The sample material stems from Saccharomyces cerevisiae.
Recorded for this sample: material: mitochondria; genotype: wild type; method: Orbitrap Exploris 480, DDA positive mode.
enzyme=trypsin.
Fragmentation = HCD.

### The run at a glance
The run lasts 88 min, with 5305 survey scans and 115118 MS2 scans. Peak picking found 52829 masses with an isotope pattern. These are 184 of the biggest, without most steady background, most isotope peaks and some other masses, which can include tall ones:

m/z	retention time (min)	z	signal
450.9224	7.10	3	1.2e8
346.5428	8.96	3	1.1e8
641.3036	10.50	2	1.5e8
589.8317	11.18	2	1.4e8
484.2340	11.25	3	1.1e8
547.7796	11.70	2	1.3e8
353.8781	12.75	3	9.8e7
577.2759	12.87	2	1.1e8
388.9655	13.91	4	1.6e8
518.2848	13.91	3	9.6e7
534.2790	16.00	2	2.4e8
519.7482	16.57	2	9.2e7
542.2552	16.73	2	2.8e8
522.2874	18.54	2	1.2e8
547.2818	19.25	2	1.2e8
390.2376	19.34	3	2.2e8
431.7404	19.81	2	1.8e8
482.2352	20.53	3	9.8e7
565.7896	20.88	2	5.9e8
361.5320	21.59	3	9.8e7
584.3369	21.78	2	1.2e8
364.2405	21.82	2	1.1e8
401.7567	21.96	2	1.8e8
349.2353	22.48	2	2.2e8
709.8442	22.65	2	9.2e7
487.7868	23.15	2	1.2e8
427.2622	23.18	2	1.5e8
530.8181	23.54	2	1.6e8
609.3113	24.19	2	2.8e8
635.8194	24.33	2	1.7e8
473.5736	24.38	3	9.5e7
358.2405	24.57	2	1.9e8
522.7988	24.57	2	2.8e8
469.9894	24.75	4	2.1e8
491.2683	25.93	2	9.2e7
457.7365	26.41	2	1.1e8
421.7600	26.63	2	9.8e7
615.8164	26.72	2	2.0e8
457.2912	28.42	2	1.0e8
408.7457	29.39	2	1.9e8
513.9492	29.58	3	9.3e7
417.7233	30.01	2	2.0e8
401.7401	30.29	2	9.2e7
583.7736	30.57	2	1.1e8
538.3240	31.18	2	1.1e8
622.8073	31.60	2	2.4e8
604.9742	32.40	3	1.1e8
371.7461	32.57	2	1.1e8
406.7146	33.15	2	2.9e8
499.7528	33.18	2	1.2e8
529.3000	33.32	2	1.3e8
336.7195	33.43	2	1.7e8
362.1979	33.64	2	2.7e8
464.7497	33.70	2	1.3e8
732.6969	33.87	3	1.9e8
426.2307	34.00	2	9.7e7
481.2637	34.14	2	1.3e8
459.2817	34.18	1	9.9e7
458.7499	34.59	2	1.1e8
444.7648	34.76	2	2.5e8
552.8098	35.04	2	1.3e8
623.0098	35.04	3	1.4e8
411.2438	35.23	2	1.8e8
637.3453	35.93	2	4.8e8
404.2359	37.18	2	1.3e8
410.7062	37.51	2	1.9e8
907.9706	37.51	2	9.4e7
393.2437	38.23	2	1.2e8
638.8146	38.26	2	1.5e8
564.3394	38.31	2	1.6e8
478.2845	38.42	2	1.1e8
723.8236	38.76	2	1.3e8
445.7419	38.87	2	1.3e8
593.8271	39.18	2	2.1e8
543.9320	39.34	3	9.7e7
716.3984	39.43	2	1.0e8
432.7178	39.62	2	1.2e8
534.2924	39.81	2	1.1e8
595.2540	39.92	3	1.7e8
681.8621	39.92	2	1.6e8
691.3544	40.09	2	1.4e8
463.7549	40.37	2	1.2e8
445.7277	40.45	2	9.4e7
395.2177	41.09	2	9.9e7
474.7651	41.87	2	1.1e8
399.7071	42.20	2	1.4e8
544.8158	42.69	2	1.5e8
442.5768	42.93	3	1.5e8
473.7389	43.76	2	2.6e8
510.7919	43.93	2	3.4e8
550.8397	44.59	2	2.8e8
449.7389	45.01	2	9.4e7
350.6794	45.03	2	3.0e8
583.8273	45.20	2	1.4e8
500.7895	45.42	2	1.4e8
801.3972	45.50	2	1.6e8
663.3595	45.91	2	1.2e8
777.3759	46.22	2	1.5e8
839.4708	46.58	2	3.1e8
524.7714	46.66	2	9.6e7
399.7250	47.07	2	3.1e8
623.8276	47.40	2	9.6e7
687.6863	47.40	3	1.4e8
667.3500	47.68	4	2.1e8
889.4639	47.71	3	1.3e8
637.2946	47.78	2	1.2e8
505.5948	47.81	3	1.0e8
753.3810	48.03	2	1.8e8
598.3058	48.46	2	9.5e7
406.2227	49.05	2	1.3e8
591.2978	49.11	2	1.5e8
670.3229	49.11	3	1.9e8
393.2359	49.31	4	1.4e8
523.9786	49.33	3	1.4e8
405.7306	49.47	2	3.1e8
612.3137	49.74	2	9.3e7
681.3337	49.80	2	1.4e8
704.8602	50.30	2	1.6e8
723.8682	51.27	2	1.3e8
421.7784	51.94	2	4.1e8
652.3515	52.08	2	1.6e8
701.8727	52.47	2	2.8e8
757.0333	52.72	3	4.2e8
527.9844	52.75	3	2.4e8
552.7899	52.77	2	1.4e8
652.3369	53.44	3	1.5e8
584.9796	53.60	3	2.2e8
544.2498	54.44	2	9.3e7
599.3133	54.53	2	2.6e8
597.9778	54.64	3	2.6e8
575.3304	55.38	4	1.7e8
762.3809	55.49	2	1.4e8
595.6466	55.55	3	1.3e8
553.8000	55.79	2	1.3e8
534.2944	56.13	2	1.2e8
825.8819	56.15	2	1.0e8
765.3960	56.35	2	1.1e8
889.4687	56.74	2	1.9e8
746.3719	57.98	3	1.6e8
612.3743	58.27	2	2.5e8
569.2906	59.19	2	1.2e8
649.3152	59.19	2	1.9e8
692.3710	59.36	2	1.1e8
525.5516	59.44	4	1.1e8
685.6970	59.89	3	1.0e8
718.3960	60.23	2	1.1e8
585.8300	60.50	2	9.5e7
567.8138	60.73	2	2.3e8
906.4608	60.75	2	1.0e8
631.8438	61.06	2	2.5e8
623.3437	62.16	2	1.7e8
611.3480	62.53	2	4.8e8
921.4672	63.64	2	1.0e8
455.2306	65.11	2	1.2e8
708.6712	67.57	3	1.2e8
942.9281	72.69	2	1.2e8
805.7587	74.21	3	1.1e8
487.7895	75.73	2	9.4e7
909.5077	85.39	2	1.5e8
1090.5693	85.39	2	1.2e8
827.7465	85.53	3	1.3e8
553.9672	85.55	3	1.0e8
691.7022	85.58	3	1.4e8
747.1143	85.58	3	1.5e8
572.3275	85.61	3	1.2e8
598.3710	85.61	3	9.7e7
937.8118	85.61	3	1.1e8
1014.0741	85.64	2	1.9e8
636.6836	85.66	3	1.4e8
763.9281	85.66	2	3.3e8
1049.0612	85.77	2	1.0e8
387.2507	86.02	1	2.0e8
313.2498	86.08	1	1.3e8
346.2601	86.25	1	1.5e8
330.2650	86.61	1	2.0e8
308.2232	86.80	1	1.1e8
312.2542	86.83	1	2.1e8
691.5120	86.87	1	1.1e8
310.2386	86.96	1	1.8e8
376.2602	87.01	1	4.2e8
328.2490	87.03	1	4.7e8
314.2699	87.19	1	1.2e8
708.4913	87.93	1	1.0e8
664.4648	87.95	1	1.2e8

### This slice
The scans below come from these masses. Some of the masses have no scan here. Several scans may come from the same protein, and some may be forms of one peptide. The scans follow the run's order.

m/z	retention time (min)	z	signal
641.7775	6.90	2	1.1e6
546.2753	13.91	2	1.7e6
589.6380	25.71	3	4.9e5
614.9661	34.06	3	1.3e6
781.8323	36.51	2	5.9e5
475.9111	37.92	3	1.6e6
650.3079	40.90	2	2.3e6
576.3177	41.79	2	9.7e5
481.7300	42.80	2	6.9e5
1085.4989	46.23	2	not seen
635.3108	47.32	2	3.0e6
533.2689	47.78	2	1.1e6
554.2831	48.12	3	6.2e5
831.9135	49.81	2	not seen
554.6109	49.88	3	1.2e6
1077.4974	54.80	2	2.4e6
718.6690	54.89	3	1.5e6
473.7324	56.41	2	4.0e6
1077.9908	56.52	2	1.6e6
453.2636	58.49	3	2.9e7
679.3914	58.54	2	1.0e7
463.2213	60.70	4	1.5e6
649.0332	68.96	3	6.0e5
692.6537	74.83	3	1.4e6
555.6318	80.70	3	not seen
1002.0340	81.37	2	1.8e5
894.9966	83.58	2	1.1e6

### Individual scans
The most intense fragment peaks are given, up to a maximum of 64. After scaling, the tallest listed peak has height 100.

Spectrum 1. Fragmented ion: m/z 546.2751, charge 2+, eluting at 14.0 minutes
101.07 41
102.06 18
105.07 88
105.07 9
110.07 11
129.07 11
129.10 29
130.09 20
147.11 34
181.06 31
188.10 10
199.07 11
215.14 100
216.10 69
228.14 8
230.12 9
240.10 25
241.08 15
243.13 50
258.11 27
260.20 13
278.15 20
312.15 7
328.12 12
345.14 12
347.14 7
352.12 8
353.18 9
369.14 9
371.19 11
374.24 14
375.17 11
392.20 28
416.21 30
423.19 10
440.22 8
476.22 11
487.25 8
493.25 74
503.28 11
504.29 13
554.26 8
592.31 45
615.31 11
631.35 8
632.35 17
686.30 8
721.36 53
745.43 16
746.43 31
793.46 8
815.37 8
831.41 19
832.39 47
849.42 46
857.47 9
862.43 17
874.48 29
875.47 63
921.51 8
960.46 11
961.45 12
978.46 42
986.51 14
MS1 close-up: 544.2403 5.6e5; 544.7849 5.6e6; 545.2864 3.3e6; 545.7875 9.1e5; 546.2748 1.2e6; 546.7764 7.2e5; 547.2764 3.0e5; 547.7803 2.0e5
Sequence: IEQEVTNMK 0.99
Marked peaks:
101.07,immonium Q
102.06,immonium E
129.10,y1-H2O
130.09,y1-NH3
147.11,y1
188.10,int. TN-CO
215.14,a2
216.10,int. TN
230.12,int. EQ-CO
240.10,int. EQ-H2O
243.13,b2
258.11,int. EQ
278.15,y2
347.14,int. TNM
353.18,b3-H2O
371.19,b3
375.17,y3-NH3
392.20,y3
416.21,y7-H2O^2
476.22,y4-NH3
493.25,y4
592.31,y5
721.36,y6
831.41,y7-H2O
832.39,y7-NH3
849.42,y7
978.46,y8

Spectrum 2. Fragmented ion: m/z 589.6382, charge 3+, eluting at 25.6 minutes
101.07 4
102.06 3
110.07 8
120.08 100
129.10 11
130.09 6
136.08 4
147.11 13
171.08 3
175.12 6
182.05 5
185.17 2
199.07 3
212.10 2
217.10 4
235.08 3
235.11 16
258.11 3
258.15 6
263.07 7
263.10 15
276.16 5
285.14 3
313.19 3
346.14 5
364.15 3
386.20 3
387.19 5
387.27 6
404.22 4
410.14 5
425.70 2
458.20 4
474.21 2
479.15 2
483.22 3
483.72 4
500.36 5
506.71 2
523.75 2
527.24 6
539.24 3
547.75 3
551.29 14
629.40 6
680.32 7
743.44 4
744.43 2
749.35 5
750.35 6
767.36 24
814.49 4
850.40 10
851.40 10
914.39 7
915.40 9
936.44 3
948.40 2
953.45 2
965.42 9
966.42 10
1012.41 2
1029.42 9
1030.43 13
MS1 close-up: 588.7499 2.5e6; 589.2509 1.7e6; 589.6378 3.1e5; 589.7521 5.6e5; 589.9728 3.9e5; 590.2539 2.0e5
Sequence: FHNQPNTNANEIVLR 0.99
Marked peaks:
101.07,immonium Q
102.06,immonium E
110.07,immonium H
120.08,immonium F
175.12,y1
285.14,b2
387.27,y3
500.36,y4
527.24,b4
629.40,y5
743.44,y6
814.49,y7

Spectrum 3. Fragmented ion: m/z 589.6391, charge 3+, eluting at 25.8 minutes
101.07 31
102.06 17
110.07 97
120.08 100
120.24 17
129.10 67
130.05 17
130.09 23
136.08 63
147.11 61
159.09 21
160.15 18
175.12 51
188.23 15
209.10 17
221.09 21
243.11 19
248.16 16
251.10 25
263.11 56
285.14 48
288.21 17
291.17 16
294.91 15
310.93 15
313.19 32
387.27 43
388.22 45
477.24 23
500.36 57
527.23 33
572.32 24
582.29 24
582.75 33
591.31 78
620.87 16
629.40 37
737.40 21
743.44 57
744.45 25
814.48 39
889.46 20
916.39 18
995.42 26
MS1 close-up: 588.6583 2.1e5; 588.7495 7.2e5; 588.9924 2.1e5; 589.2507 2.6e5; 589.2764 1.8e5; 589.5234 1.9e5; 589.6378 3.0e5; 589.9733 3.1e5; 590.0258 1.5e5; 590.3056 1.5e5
The same precursor as scan 2 and at about the same time. Shared peaks include that scan's b2, b4, y1, y3, y4, y5, y6 and y7.
Sequence: FHNQPNTNANEIVLR 0.99
Marked peaks:
101.07,immonium Q
102.06,immonium E
110.07,immonium H
120.08,immonium F
175.12,y1
285.14,b2
288.21,y2
387.27,y3
500.36,y4
527.23,b4
572.32,y10^2
629.40,y5
743.44,y6
814.48,y7

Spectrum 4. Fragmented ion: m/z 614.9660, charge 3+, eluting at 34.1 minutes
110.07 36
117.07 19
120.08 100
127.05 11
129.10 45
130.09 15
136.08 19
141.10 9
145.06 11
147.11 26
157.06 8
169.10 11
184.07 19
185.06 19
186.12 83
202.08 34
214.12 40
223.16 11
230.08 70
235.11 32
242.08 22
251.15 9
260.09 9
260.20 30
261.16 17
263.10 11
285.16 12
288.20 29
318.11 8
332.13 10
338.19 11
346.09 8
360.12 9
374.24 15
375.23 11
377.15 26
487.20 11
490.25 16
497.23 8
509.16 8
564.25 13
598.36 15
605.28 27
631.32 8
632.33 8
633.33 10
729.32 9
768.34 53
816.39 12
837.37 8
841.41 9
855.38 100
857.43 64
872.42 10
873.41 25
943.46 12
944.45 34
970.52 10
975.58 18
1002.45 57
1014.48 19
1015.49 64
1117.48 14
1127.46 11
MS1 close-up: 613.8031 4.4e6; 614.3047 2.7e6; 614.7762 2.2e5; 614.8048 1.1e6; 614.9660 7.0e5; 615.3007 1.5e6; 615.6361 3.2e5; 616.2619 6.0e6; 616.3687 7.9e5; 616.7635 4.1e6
Sequence: GSDFETVHIPNTNHFK 0.85
Marked peaks:
110.07,immonium H
117.07,a2
120.08,immonium F
127.05,b2-H2O
129.10,y1-H2O
130.09,y1-NH3
145.06,b2
147.11,y1
242.08,b3-H2O
260.09,b3
338.19,int. TVH
841.41,y14-NH3^2
855.38,b8-H2O
857.43,y7
970.52,y8

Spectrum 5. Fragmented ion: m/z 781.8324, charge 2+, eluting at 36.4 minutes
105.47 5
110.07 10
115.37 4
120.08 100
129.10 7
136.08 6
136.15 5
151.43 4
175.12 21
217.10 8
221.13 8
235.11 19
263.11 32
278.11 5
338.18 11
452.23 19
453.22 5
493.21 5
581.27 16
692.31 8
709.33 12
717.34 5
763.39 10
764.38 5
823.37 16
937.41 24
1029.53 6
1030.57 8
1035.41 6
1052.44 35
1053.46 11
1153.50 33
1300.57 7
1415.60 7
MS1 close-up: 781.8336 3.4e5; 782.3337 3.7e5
Sequence: FDFTDNNQENYR 0.99
Marked peaks:
120.08,immonium F
136.08,immonium Y
175.12,y1
235.11,a2
263.11,b2
278.11,int. NY
338.18,y2
452.23,y3
493.21,b4-H2O
581.27,y4
692.31,y5-NH3
709.33,y5
823.37,y6
937.41,y7
1035.41,y8-NH3
1052.44,y8
1153.50,y9
1300.57,y10
1415.60,y11

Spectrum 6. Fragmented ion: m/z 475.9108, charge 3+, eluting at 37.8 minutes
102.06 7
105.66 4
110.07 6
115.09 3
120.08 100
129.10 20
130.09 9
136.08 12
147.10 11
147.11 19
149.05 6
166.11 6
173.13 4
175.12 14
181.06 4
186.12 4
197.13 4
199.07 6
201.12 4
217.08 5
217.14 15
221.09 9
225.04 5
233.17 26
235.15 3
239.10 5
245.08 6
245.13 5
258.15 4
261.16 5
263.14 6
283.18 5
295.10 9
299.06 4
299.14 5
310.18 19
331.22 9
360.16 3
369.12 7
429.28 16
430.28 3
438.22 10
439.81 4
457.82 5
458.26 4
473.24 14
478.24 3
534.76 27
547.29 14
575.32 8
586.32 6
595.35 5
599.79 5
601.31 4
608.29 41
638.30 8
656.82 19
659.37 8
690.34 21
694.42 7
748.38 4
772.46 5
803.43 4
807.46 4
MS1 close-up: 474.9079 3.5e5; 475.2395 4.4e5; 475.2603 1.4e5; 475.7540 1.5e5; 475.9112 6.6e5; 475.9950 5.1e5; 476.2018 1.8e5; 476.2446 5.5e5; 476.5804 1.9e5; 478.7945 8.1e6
Sequence: IPFDSTFATDRR 0.99
Marked peaks:
120.08,immonium F
166.11,y2^2
175.12,y1
331.22,y2
360.16,int. PFD
438.22,y11^3
473.24,b4
534.76,y9^2
608.29,y10^2
656.82,y11^2
748.38,y6-NH3

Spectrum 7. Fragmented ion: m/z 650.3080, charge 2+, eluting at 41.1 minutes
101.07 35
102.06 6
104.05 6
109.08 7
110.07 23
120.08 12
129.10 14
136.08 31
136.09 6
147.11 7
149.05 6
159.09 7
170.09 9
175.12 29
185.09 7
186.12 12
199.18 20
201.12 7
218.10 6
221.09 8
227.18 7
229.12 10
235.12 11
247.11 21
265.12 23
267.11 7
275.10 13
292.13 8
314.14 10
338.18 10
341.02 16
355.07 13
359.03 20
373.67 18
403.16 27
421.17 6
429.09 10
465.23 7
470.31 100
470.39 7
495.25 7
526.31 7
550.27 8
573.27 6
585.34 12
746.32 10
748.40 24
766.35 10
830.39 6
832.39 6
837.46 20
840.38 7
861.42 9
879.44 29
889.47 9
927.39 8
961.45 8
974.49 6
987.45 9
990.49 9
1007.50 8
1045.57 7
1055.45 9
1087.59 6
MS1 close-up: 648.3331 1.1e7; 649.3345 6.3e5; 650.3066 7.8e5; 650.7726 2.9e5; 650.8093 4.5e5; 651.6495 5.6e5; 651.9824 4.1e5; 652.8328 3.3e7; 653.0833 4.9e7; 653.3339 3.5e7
Sequence: EYQMYDPVVR 0.99
Marked peaks:
101.07,immonium Q
102.06,a1
104.05,immonium M
136.08,immonium Y
175.12,y1
265.12,a2
275.10,b2-H2O
292.13,int. YQ
403.16,b3-H2O
421.17,b3
470.31,y4
495.25,y8-H2O^2
585.34,y5
748.40,y6
879.44,y7
990.49,y8-NH3
1007.50,y8

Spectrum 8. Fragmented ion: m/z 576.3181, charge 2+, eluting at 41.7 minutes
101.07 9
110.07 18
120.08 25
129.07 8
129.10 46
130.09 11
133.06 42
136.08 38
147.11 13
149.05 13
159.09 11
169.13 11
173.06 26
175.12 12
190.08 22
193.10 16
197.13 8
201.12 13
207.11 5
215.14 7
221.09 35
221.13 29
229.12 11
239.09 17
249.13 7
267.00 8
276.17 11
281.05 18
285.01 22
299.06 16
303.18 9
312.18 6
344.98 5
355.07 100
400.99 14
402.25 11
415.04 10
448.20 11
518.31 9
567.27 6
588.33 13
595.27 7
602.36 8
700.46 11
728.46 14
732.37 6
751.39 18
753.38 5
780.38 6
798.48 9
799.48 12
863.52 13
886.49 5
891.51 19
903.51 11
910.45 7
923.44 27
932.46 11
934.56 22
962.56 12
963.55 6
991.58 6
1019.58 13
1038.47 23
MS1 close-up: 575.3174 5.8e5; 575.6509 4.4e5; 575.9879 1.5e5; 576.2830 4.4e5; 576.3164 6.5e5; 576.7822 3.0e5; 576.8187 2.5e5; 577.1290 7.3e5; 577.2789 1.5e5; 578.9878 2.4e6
Sequence: TFIRPIYAGN 0.99
Marked peaks:
120.08,immonium F
133.06,y1
136.08,immonium Y
173.06,y2-NH3
190.08,y2
221.13,a2
249.13,b2
518.31,b4
700.46,a6
728.46,b6
863.52,a7
886.49,y8-NH3
891.51,b7
903.51,y8
934.56,a8
962.56,b8
991.58,a9
1019.58,b9

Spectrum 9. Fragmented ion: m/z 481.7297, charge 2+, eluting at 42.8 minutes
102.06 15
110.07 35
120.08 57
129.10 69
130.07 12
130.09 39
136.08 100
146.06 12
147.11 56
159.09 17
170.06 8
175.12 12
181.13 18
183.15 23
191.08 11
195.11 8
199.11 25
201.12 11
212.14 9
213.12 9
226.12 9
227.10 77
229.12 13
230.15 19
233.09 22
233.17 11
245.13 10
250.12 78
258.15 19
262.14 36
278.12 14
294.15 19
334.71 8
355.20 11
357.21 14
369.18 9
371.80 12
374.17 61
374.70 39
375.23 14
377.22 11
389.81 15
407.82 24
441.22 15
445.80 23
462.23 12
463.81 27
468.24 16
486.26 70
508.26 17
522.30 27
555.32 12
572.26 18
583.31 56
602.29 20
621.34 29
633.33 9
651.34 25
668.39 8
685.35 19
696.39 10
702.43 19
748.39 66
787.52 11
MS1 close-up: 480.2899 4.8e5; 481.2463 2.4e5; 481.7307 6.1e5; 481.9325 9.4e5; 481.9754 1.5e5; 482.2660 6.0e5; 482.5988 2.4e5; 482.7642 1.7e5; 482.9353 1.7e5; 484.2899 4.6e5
Sequence: NYLMFM(+15.99)K 0.99
Marked peaks:
120.08,immonium F
129.10,y1-H2O
130.09,y1-NH3
136.08,immonium Y
147.11,y1
230.15,y2-CH4SO
250.12,a2
278.12,b2
294.15,y2
374.17,b3-NH3
377.22,y3-CH4SO
441.22,y3
508.26,y4-CH4SO
572.26,y4
621.34,y5-CH4SO
685.35,y5
Another precursor seems to contribute: KEVEPIPEFIDK, 3+, precursor 481.93. Ions: b2 258.15, y2 262.14, b3 357.21, y3 375.23, b4 486.26, y4 522.30, b5 583.31, y5 651.34, b6 696.39, y6 748.39

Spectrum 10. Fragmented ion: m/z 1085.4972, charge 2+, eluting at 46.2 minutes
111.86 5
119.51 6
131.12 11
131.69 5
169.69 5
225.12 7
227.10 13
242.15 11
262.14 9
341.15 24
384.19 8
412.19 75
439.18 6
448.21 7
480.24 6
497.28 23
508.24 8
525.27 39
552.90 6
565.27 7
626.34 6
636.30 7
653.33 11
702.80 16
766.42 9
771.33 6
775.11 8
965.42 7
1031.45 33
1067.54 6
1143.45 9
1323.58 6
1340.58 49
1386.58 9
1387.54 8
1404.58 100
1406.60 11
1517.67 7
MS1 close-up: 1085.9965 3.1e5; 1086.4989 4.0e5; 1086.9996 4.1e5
Sequence: LQPENAIPM(+15.99)EPWNGEADDK 0.90
Marked peaks:
225.12,b2-NH3
227.10,int. PE
242.15,b2
262.14,y2
341.15,int. PEN
412.19,int. PENA
448.21,y4
525.27,int. PENAI
565.27,b5-NH3
636.30,b6-NH3
653.33,b6
702.80,y12^2
766.42,b7
1031.45,y9
1143.45,y10-NH3
1340.58,y12-CH4SO
1386.58,y12-H2O
1387.54,y12-NH3
1404.58,y12
1517.67,y13

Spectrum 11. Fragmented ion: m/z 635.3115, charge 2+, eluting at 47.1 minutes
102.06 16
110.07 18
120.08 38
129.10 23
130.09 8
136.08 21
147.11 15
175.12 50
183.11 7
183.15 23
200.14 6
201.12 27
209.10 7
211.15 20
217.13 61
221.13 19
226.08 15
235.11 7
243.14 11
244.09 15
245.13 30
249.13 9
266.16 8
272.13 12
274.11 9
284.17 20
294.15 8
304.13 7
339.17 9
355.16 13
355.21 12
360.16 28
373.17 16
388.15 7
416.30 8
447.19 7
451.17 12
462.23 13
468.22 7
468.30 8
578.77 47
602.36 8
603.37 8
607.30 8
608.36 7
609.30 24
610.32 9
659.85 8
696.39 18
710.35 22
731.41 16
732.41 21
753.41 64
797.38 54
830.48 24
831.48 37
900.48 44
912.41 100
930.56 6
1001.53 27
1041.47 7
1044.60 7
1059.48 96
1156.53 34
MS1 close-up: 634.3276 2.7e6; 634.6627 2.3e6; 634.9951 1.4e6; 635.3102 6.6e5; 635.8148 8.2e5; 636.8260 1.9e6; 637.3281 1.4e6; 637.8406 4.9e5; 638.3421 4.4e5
Sequence: IPFDSTFATDR 0.99
Marked peaks:
120.08,immonium F
175.12,y1
183.15,a2
211.15,b2
360.16,int. PFD
447.19,int. PFDS
462.23,y4
578.77,y10^2
609.30,y5
710.35,y6
797.38,y7
912.41,y8
1041.47,y9-H2O
1059.48,y9
1156.53,y10

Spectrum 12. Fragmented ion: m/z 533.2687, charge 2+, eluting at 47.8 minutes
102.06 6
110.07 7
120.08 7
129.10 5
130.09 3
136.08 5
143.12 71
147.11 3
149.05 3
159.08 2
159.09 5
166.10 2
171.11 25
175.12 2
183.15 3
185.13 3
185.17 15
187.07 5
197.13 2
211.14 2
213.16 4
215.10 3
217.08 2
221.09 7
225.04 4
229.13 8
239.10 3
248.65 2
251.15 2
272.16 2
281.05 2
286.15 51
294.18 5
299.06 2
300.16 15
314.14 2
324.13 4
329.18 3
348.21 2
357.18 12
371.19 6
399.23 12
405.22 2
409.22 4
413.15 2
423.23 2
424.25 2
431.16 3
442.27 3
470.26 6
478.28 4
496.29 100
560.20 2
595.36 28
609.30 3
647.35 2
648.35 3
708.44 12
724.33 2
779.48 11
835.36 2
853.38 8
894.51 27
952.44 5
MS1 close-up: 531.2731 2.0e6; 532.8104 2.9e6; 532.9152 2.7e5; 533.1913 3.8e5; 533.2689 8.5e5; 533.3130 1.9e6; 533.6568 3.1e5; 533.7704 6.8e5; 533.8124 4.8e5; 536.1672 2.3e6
Sequence: IVEDWEFK 0.90
Marked peaks:
102.06,immonium E
120.08,immonium F
129.10,y1-H2O
130.09,y1-NH3
147.11,y1
159.09,immonium W
185.17,a2
213.16,b2
294.18,y2
405.22,y3-H2O
423.23,y3
609.30,y4
724.33,y5
835.36,y6-H2O
853.38,y6
952.44,y7

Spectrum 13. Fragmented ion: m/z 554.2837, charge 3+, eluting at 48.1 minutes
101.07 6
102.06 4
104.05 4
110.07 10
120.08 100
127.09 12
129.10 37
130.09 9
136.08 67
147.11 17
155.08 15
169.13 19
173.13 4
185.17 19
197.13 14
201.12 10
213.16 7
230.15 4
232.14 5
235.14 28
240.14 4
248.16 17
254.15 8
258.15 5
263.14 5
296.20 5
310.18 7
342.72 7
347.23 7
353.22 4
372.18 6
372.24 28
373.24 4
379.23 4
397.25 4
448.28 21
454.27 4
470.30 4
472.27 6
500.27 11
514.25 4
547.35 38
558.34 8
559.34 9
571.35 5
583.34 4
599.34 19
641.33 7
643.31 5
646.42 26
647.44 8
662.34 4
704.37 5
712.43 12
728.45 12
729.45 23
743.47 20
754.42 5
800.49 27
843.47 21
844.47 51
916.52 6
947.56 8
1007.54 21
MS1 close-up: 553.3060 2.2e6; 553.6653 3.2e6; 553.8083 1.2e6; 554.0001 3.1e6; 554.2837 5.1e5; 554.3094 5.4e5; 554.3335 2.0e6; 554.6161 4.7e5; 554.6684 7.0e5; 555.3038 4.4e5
Sequence: KDIDNGYTLSLMYK 0.90
Marked peaks:
104.05,immonium M
129.10,y1-H2O
130.09,y1-NH3
136.08,immonium Y
147.11,y1
310.18,y2
641.33,y5
643.31,b6
754.42,y6

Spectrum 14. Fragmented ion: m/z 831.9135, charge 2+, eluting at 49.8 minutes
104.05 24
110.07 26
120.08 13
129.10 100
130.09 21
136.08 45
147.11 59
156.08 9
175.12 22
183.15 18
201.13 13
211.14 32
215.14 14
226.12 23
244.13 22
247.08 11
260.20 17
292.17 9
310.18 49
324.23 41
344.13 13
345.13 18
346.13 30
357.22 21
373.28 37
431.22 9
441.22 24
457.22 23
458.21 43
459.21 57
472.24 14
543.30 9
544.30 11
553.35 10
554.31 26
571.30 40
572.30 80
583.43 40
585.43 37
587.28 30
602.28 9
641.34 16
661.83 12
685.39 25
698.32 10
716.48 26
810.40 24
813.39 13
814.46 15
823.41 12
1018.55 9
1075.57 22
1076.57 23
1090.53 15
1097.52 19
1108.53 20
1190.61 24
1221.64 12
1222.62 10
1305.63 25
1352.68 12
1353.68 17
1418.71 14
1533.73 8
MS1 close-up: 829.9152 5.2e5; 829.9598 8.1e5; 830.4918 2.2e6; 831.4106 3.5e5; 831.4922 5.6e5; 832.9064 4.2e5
Sequence: KDIDN(+0.98)GYTLSLMYK as its M+1 isotope 0.90
Marked peaks:
104.05,immonium M
129.10,y1-H2O
130.09,y1-NH3
136.08,immonium Y
147.11,y1
226.12,b2-H2O
244.13,b2
292.17,y2-H2O
310.18,y2
357.22,b3
441.22,y3
472.24,b4
554.31,y4
587.28,b5
641.34,y5
1018.55,y8
1075.57,y9
1076.57,y9+i
1090.53,b10-H2O
1108.53,b10
1190.61,y10
1221.64,b11
1305.63,y11
1352.68,b12
1353.68,b12+i
1418.71,y12
1533.73,y13

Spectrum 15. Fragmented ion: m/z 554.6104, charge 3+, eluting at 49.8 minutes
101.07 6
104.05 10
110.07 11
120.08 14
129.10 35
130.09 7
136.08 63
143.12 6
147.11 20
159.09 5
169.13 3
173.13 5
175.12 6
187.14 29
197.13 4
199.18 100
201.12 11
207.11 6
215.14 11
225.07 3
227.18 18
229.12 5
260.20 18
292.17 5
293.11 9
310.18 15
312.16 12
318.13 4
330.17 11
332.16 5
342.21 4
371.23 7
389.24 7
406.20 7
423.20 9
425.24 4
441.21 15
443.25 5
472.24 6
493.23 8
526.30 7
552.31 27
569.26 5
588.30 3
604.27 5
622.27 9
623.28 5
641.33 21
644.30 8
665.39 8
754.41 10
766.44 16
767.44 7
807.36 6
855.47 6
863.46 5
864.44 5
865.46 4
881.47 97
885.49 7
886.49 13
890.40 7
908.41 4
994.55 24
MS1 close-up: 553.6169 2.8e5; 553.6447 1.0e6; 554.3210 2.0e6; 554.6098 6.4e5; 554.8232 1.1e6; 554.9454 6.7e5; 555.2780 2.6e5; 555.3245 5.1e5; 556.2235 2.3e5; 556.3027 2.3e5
Against scan 13, this peptide measures about 0.98 Da heavier. Shared peaks include that scan's y1, y2, y5 and y6. Moved by the same mass: scan 13's b6 to 644.30.
Sequence: KDIDN(+0.98)GYTLSLMYK 0.95
Marked peaks:
104.05,immonium M
129.10,y1-H2O
130.09,y1-NH3
136.08,immonium Y
147.11,y1
292.17,y2-H2O
310.18,y2
332.16,int. SLM
441.21,y3
472.24,b4
569.26,b5-H2O
641.33,y5
644.30,b6
754.41,y6
807.36,b7
855.47,y7
890.40,b8-H2O
908.41,b8

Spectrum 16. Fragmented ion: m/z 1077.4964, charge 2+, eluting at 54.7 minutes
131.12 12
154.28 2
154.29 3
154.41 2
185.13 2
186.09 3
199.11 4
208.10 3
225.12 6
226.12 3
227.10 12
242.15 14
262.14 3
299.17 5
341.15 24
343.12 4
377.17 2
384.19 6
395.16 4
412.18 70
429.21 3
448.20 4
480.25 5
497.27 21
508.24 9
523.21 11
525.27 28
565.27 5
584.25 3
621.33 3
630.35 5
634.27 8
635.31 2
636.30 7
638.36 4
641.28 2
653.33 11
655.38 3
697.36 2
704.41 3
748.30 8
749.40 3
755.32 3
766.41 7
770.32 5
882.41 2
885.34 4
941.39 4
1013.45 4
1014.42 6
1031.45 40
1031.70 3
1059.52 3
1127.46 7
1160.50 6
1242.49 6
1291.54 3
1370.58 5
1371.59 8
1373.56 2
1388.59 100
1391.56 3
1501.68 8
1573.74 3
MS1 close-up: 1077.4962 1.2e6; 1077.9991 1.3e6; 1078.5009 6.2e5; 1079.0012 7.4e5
Relative to scan 10, the neutral mass is about 16.00 Da lighter. The peaks in common include that scan's b2, b6, b7, y2, y4 and y9. Moved by the same mass: that scan's y12 to 1388.59, y13 to 1501.68.
Sequence: LQPENAIPMEPWNGEADDK 0.99
Marked peaks:
185.13,int. AI
186.09,int. NA
199.11,int. PE-CO
225.12,b2-NH3
226.12,int. QP
227.10,int. PE
242.15,b2
262.14,y2
299.17,int. NAI
341.15,int. PEN
377.17,y3
412.18,int. PENA
448.20,y4
525.27,int. PENAI
565.27,b5-NH3
584.25,int. PWNGE
634.27,y6
635.31,b6-H2O
636.30,b6-NH3
653.33,b6
748.30,y7
749.40,b7-NH3
755.32,int. PMEPWN
766.41,b7
1013.45,y9-H2O
1014.42,y9-NH3
1031.45,y9
1160.50,y10
1291.54,y11
1370.58,y12-H2O
1371.59,y12-H2O+i
1388.59,y12
1501.68,y13

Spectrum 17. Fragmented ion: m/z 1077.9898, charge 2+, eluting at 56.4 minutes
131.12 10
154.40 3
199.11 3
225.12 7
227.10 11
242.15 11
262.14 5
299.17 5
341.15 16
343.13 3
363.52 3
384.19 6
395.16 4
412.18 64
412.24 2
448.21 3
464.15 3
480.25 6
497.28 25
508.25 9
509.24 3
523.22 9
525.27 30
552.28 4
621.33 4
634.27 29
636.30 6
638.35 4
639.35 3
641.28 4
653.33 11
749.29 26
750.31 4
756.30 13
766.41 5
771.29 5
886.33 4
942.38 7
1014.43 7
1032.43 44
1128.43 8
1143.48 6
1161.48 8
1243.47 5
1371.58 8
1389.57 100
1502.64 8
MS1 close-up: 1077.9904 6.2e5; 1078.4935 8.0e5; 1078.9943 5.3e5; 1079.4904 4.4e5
Relative to scan 16, this peptide measures about 0.99 Da heavier. The peaks in common include that scan's b2, b6, b7, y2, y4 and y6. Moved by the same mass: scan 16's y7 to 749.29, y9 to 1032.43, y10 to 1161.48, y12 to 1389.57, y13 to 1502.64.
Sequence: LQPENAIPMEPWN(+0.98)GEADDK 0.99
Marked peaks:
199.11,int. PE-CO
225.12,b2-NH3
227.10,int. PE
242.15,b2
262.14,y2
299.17,int. NAI
341.15,int. PEN
412.18,int. PENA
448.21,y4
525.27,int. PENAI
634.27,y6
636.30,b6-NH3
641.28,int. PMEPW
653.33,b6
749.29,y7
766.41,b7
1014.43,y9-H2O
1032.43,y9
1143.48,y10-H2O
1161.48,y10
1371.58,y12-H2O
1389.57,y12
1502.64,y13

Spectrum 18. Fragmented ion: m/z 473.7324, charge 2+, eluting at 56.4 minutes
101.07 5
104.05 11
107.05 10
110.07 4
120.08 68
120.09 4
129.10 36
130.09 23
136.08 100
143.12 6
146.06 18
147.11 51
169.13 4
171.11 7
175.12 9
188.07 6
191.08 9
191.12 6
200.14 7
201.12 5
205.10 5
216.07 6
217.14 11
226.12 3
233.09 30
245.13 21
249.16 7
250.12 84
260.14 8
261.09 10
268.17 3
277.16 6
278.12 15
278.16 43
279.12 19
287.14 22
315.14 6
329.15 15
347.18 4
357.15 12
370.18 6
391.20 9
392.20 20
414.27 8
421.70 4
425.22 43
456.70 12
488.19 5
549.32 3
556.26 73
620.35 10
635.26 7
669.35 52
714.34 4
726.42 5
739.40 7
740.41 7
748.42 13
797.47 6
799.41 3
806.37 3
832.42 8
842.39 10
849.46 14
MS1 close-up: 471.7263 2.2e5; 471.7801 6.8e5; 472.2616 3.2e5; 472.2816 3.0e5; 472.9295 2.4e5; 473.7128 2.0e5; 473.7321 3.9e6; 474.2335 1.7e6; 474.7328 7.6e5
Relative to scan 9, this peptide measures about 15.99 Da lighter. Recurring here: that scan's b2 and y1. Moved by the same mass: scan 9's y2 to 278.16, y3 to 425.22, y4 to 556.26, y5 to 669.35.
Sequence: NYLMFMK 0.99
Marked peaks:
104.05,immonium M
120.08,immonium F
129.10,y1-H2O
130.09,y1-NH3
136.08,immonium Y
147.11,y1
217.14,int. LM-CO
245.13,int. LM
249.16,int. YL-CO
250.12,a2
260.14,y2-H2O
261.09,b2-NH3
277.16,int. YL
278.12,b2
278.16,y2
279.12,int. MF
391.20,b3
392.20,int. LMF
425.22,y3
556.26,y4
669.35,y5
832.42,y6

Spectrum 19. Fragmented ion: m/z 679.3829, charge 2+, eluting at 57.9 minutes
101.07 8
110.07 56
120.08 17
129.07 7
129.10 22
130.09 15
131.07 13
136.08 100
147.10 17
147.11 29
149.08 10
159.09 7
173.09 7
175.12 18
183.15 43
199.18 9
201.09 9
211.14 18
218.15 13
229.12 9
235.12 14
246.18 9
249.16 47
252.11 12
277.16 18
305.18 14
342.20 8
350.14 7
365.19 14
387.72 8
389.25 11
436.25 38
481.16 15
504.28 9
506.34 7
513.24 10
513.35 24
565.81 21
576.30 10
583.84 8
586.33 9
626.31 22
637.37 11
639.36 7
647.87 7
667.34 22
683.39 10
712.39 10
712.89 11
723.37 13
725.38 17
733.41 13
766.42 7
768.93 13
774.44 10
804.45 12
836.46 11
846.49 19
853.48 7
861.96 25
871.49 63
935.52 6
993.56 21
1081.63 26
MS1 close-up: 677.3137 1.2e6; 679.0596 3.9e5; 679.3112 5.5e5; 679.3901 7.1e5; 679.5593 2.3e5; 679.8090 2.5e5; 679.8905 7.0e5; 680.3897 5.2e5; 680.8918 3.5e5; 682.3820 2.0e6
Sequence: LNHFISDILSAK 0.99
Marked peaks:
110.07,immonium H
120.08,immonium F
129.10,y1-H2O
130.09,y1-NH3
147.11,y1
218.15,y2
305.18,y3
365.19,b3
565.81,y10^2
733.41,y7
846.49,y8
993.56,y9

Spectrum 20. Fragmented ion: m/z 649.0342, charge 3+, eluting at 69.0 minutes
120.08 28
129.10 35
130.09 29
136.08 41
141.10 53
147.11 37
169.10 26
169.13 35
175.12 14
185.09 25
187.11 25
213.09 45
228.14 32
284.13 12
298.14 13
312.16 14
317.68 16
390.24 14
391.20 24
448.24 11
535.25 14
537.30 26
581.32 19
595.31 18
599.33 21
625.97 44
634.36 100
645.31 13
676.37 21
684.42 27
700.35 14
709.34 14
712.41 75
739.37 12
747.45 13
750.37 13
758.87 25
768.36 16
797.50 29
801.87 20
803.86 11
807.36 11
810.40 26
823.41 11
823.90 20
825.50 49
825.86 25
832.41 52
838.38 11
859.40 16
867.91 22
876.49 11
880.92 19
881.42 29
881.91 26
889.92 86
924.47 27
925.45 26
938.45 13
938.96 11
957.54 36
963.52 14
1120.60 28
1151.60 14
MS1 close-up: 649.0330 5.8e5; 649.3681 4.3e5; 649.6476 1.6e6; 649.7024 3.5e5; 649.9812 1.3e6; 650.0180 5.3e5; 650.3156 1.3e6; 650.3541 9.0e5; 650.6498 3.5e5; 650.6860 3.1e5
Sequence: RQNISLLPVDTLFATEK 0.90
Marked peaks:
120.08,immonium F
129.10,y1-H2O
130.09,y1-NH3
147.11,y1
312.16,int. PVD
448.24,y4
581.32,b5-H2O
595.31,y5
599.33,b5
712.41,b6
797.50,a7
825.50,b7
924.47,y8
1120.60,y10

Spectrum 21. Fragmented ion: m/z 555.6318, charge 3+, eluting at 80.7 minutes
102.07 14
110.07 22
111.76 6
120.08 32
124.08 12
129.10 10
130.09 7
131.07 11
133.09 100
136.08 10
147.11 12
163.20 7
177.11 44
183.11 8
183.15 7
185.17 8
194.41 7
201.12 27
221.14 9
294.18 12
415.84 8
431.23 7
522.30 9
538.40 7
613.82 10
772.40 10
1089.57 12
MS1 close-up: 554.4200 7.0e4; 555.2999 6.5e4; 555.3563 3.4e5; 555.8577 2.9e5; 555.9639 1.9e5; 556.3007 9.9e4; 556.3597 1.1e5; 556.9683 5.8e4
Sequence: LDPIHAFVSYN(+0.98)LFK 0.85
Marked peaks:
110.07,immonium H
120.08,immonium F
129.10,y1-H2O
130.09,y1-NH3
136.08,immonium Y
147.11,y1
201.12,a2
294.18,y2
522.30,y4
613.82,y10^2
772.40,y6
1089.57,y9

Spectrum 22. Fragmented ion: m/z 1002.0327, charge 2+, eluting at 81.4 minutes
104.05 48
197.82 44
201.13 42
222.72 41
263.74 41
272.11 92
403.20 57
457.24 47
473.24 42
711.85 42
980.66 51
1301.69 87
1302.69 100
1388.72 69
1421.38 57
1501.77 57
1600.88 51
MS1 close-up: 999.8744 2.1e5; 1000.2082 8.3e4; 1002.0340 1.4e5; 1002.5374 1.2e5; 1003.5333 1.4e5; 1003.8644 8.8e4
Sequence: ASMLVLSPDWESNSILIK 0.60
Marked peaks:
104.05,immonium M
201.13,int. LS
272.11,b3-H2O
403.20,b4
1301.69,y11
1302.69,y11+i
1388.72,y12
1501.77,y13
1600.88,y14

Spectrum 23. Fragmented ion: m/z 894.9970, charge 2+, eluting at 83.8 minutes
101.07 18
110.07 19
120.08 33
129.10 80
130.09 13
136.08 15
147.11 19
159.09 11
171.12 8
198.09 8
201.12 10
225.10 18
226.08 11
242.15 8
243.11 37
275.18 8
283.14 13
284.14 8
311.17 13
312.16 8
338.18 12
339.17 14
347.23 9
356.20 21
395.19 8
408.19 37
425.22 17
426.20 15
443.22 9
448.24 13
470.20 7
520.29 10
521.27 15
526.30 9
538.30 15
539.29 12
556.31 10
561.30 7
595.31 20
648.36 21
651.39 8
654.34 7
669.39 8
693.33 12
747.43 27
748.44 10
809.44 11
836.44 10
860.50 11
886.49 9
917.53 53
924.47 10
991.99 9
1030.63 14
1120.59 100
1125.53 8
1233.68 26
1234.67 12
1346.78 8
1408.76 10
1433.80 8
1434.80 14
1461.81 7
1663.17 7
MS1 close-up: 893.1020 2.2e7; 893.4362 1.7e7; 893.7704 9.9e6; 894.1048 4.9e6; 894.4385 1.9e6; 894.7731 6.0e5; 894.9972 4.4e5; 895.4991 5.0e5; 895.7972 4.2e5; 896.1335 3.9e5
Compared with scan 20, this peptide measures about 156.10 Da lighter. The peaks in common include that scan's y1, y4, y5, y8 and y10. Moved by the same mass: that scan's b5 to 443.22 (b4 here), b6 to 556.31 (b5 here), b7 to 669.39 (b6 here).
Sequence: QNISLLPVDTLFATEK 0.99
Marked peaks:
101.07,a1
120.08,immonium F
129.10,y1-H2O
130.09,y1-NH3
147.11,y1
201.12,int. IS
225.10,b2-H2O
226.08,b2-NH3
243.11,b2
312.16,int. PVD
338.18,b3-H2O
339.17,b3-NH3
356.20,b3
425.22,b4-H2O
426.20,b4-NH3
443.22,b4
448.24,y4
538.30,b5-H2O
539.29,b5-NH3
556.31,b5
595.31,y5
651.39,b6-H2O
669.39,b6
748.44,b7-H2O
809.44,y7
886.49,parent-NH3^2
924.47,y8
1120.59,y10
1233.68,y11
1346.78,y12
1433.80,y13
1434.80,y13+i

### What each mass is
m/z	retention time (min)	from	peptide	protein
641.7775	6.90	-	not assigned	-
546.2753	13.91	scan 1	IEQEVTNMK	FMP32
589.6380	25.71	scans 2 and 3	FHNQPNTNANEIVLR	MDM32
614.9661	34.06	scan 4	GSDFETVHIPNTNHFK	FMP32
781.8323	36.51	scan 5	FDFTDNNQENYR	MDM32
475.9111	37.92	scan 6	IPFDSTFATDRR	MRS1
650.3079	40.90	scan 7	EYQMYDPVVR	MRS1
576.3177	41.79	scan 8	TFIRPIYAGN	AIM45
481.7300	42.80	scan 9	NYLMFM(+15.99)K	TIM50
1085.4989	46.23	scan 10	LQPENAIPM(+15.99)EPWNGEADDK	TIM50
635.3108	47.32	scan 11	IPFDSTFATDR	MRS1
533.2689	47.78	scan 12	IVEDWEFK	MDM32
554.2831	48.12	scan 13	KDIDNGYTLSLMYK	TIM50
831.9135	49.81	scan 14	KDIDN(+0.98)GYTLSLMYK as its M+1 isotope	TIM50
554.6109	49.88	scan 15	KDIDN(+0.98)GYTLSLMYK	TIM50
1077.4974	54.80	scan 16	LQPENAIPMEPWNGEADDK	TIM50
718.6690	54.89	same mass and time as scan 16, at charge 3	LQPENAIPMEPWNGEADDK	TIM50
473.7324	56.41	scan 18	NYLMFMK	TIM50
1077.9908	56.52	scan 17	LQPENAIPMEPWN(+0.98)GEADDK	TIM50
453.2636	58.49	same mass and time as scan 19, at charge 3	LNHFISDILSAK	MDM32
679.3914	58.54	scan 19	LNHFISDILSAK	MDM32
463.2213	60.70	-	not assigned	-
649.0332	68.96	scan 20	RQNISLLPVDTLFATEK	MRS1
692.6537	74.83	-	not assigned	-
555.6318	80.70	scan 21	LDPIHAFVSYN(+0.98)LFK	TIM50
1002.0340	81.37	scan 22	ASMLVLSPDWESNSILIK (uncertain)	MDM32, if the peptide is right
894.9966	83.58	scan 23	QNISLLPVDTLFATEK	MRS1

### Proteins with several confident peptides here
- Scans 1 and 4: 2 peptides of Protein FMP32, mitochondrial (FMP32, P43557). These scans cover residues 22-37 and 166-174 of its 207 residues.
- Scans 2, 3, 5, 12 and 19: 4 peptides of Mitochondrial distribution and morphology protein 32 (MDM32, Q12171). These scans cover residues 323-334, 371-382, 542-556 and 589-596 of its 622 residues. Scan 22 may belong here too.
- Scans 6, 7, 11, 20 and 23: 5 peptides of Mitochondrial RNA-splicing protein MRS1 (MRS1, P07266). These scans cover residues 104-131 and 224-233 of its 363 residues.
- Scans 9, 10, 13, 14, 15, 16, 17, 18 and 21: 4 peptides of Mitochondrial import inner membrane translocase subunit TIM50 (TIM50, Q02776). These scans cover residues 145-158, 252-265, 301-319 and 405-411 of its 476 residues.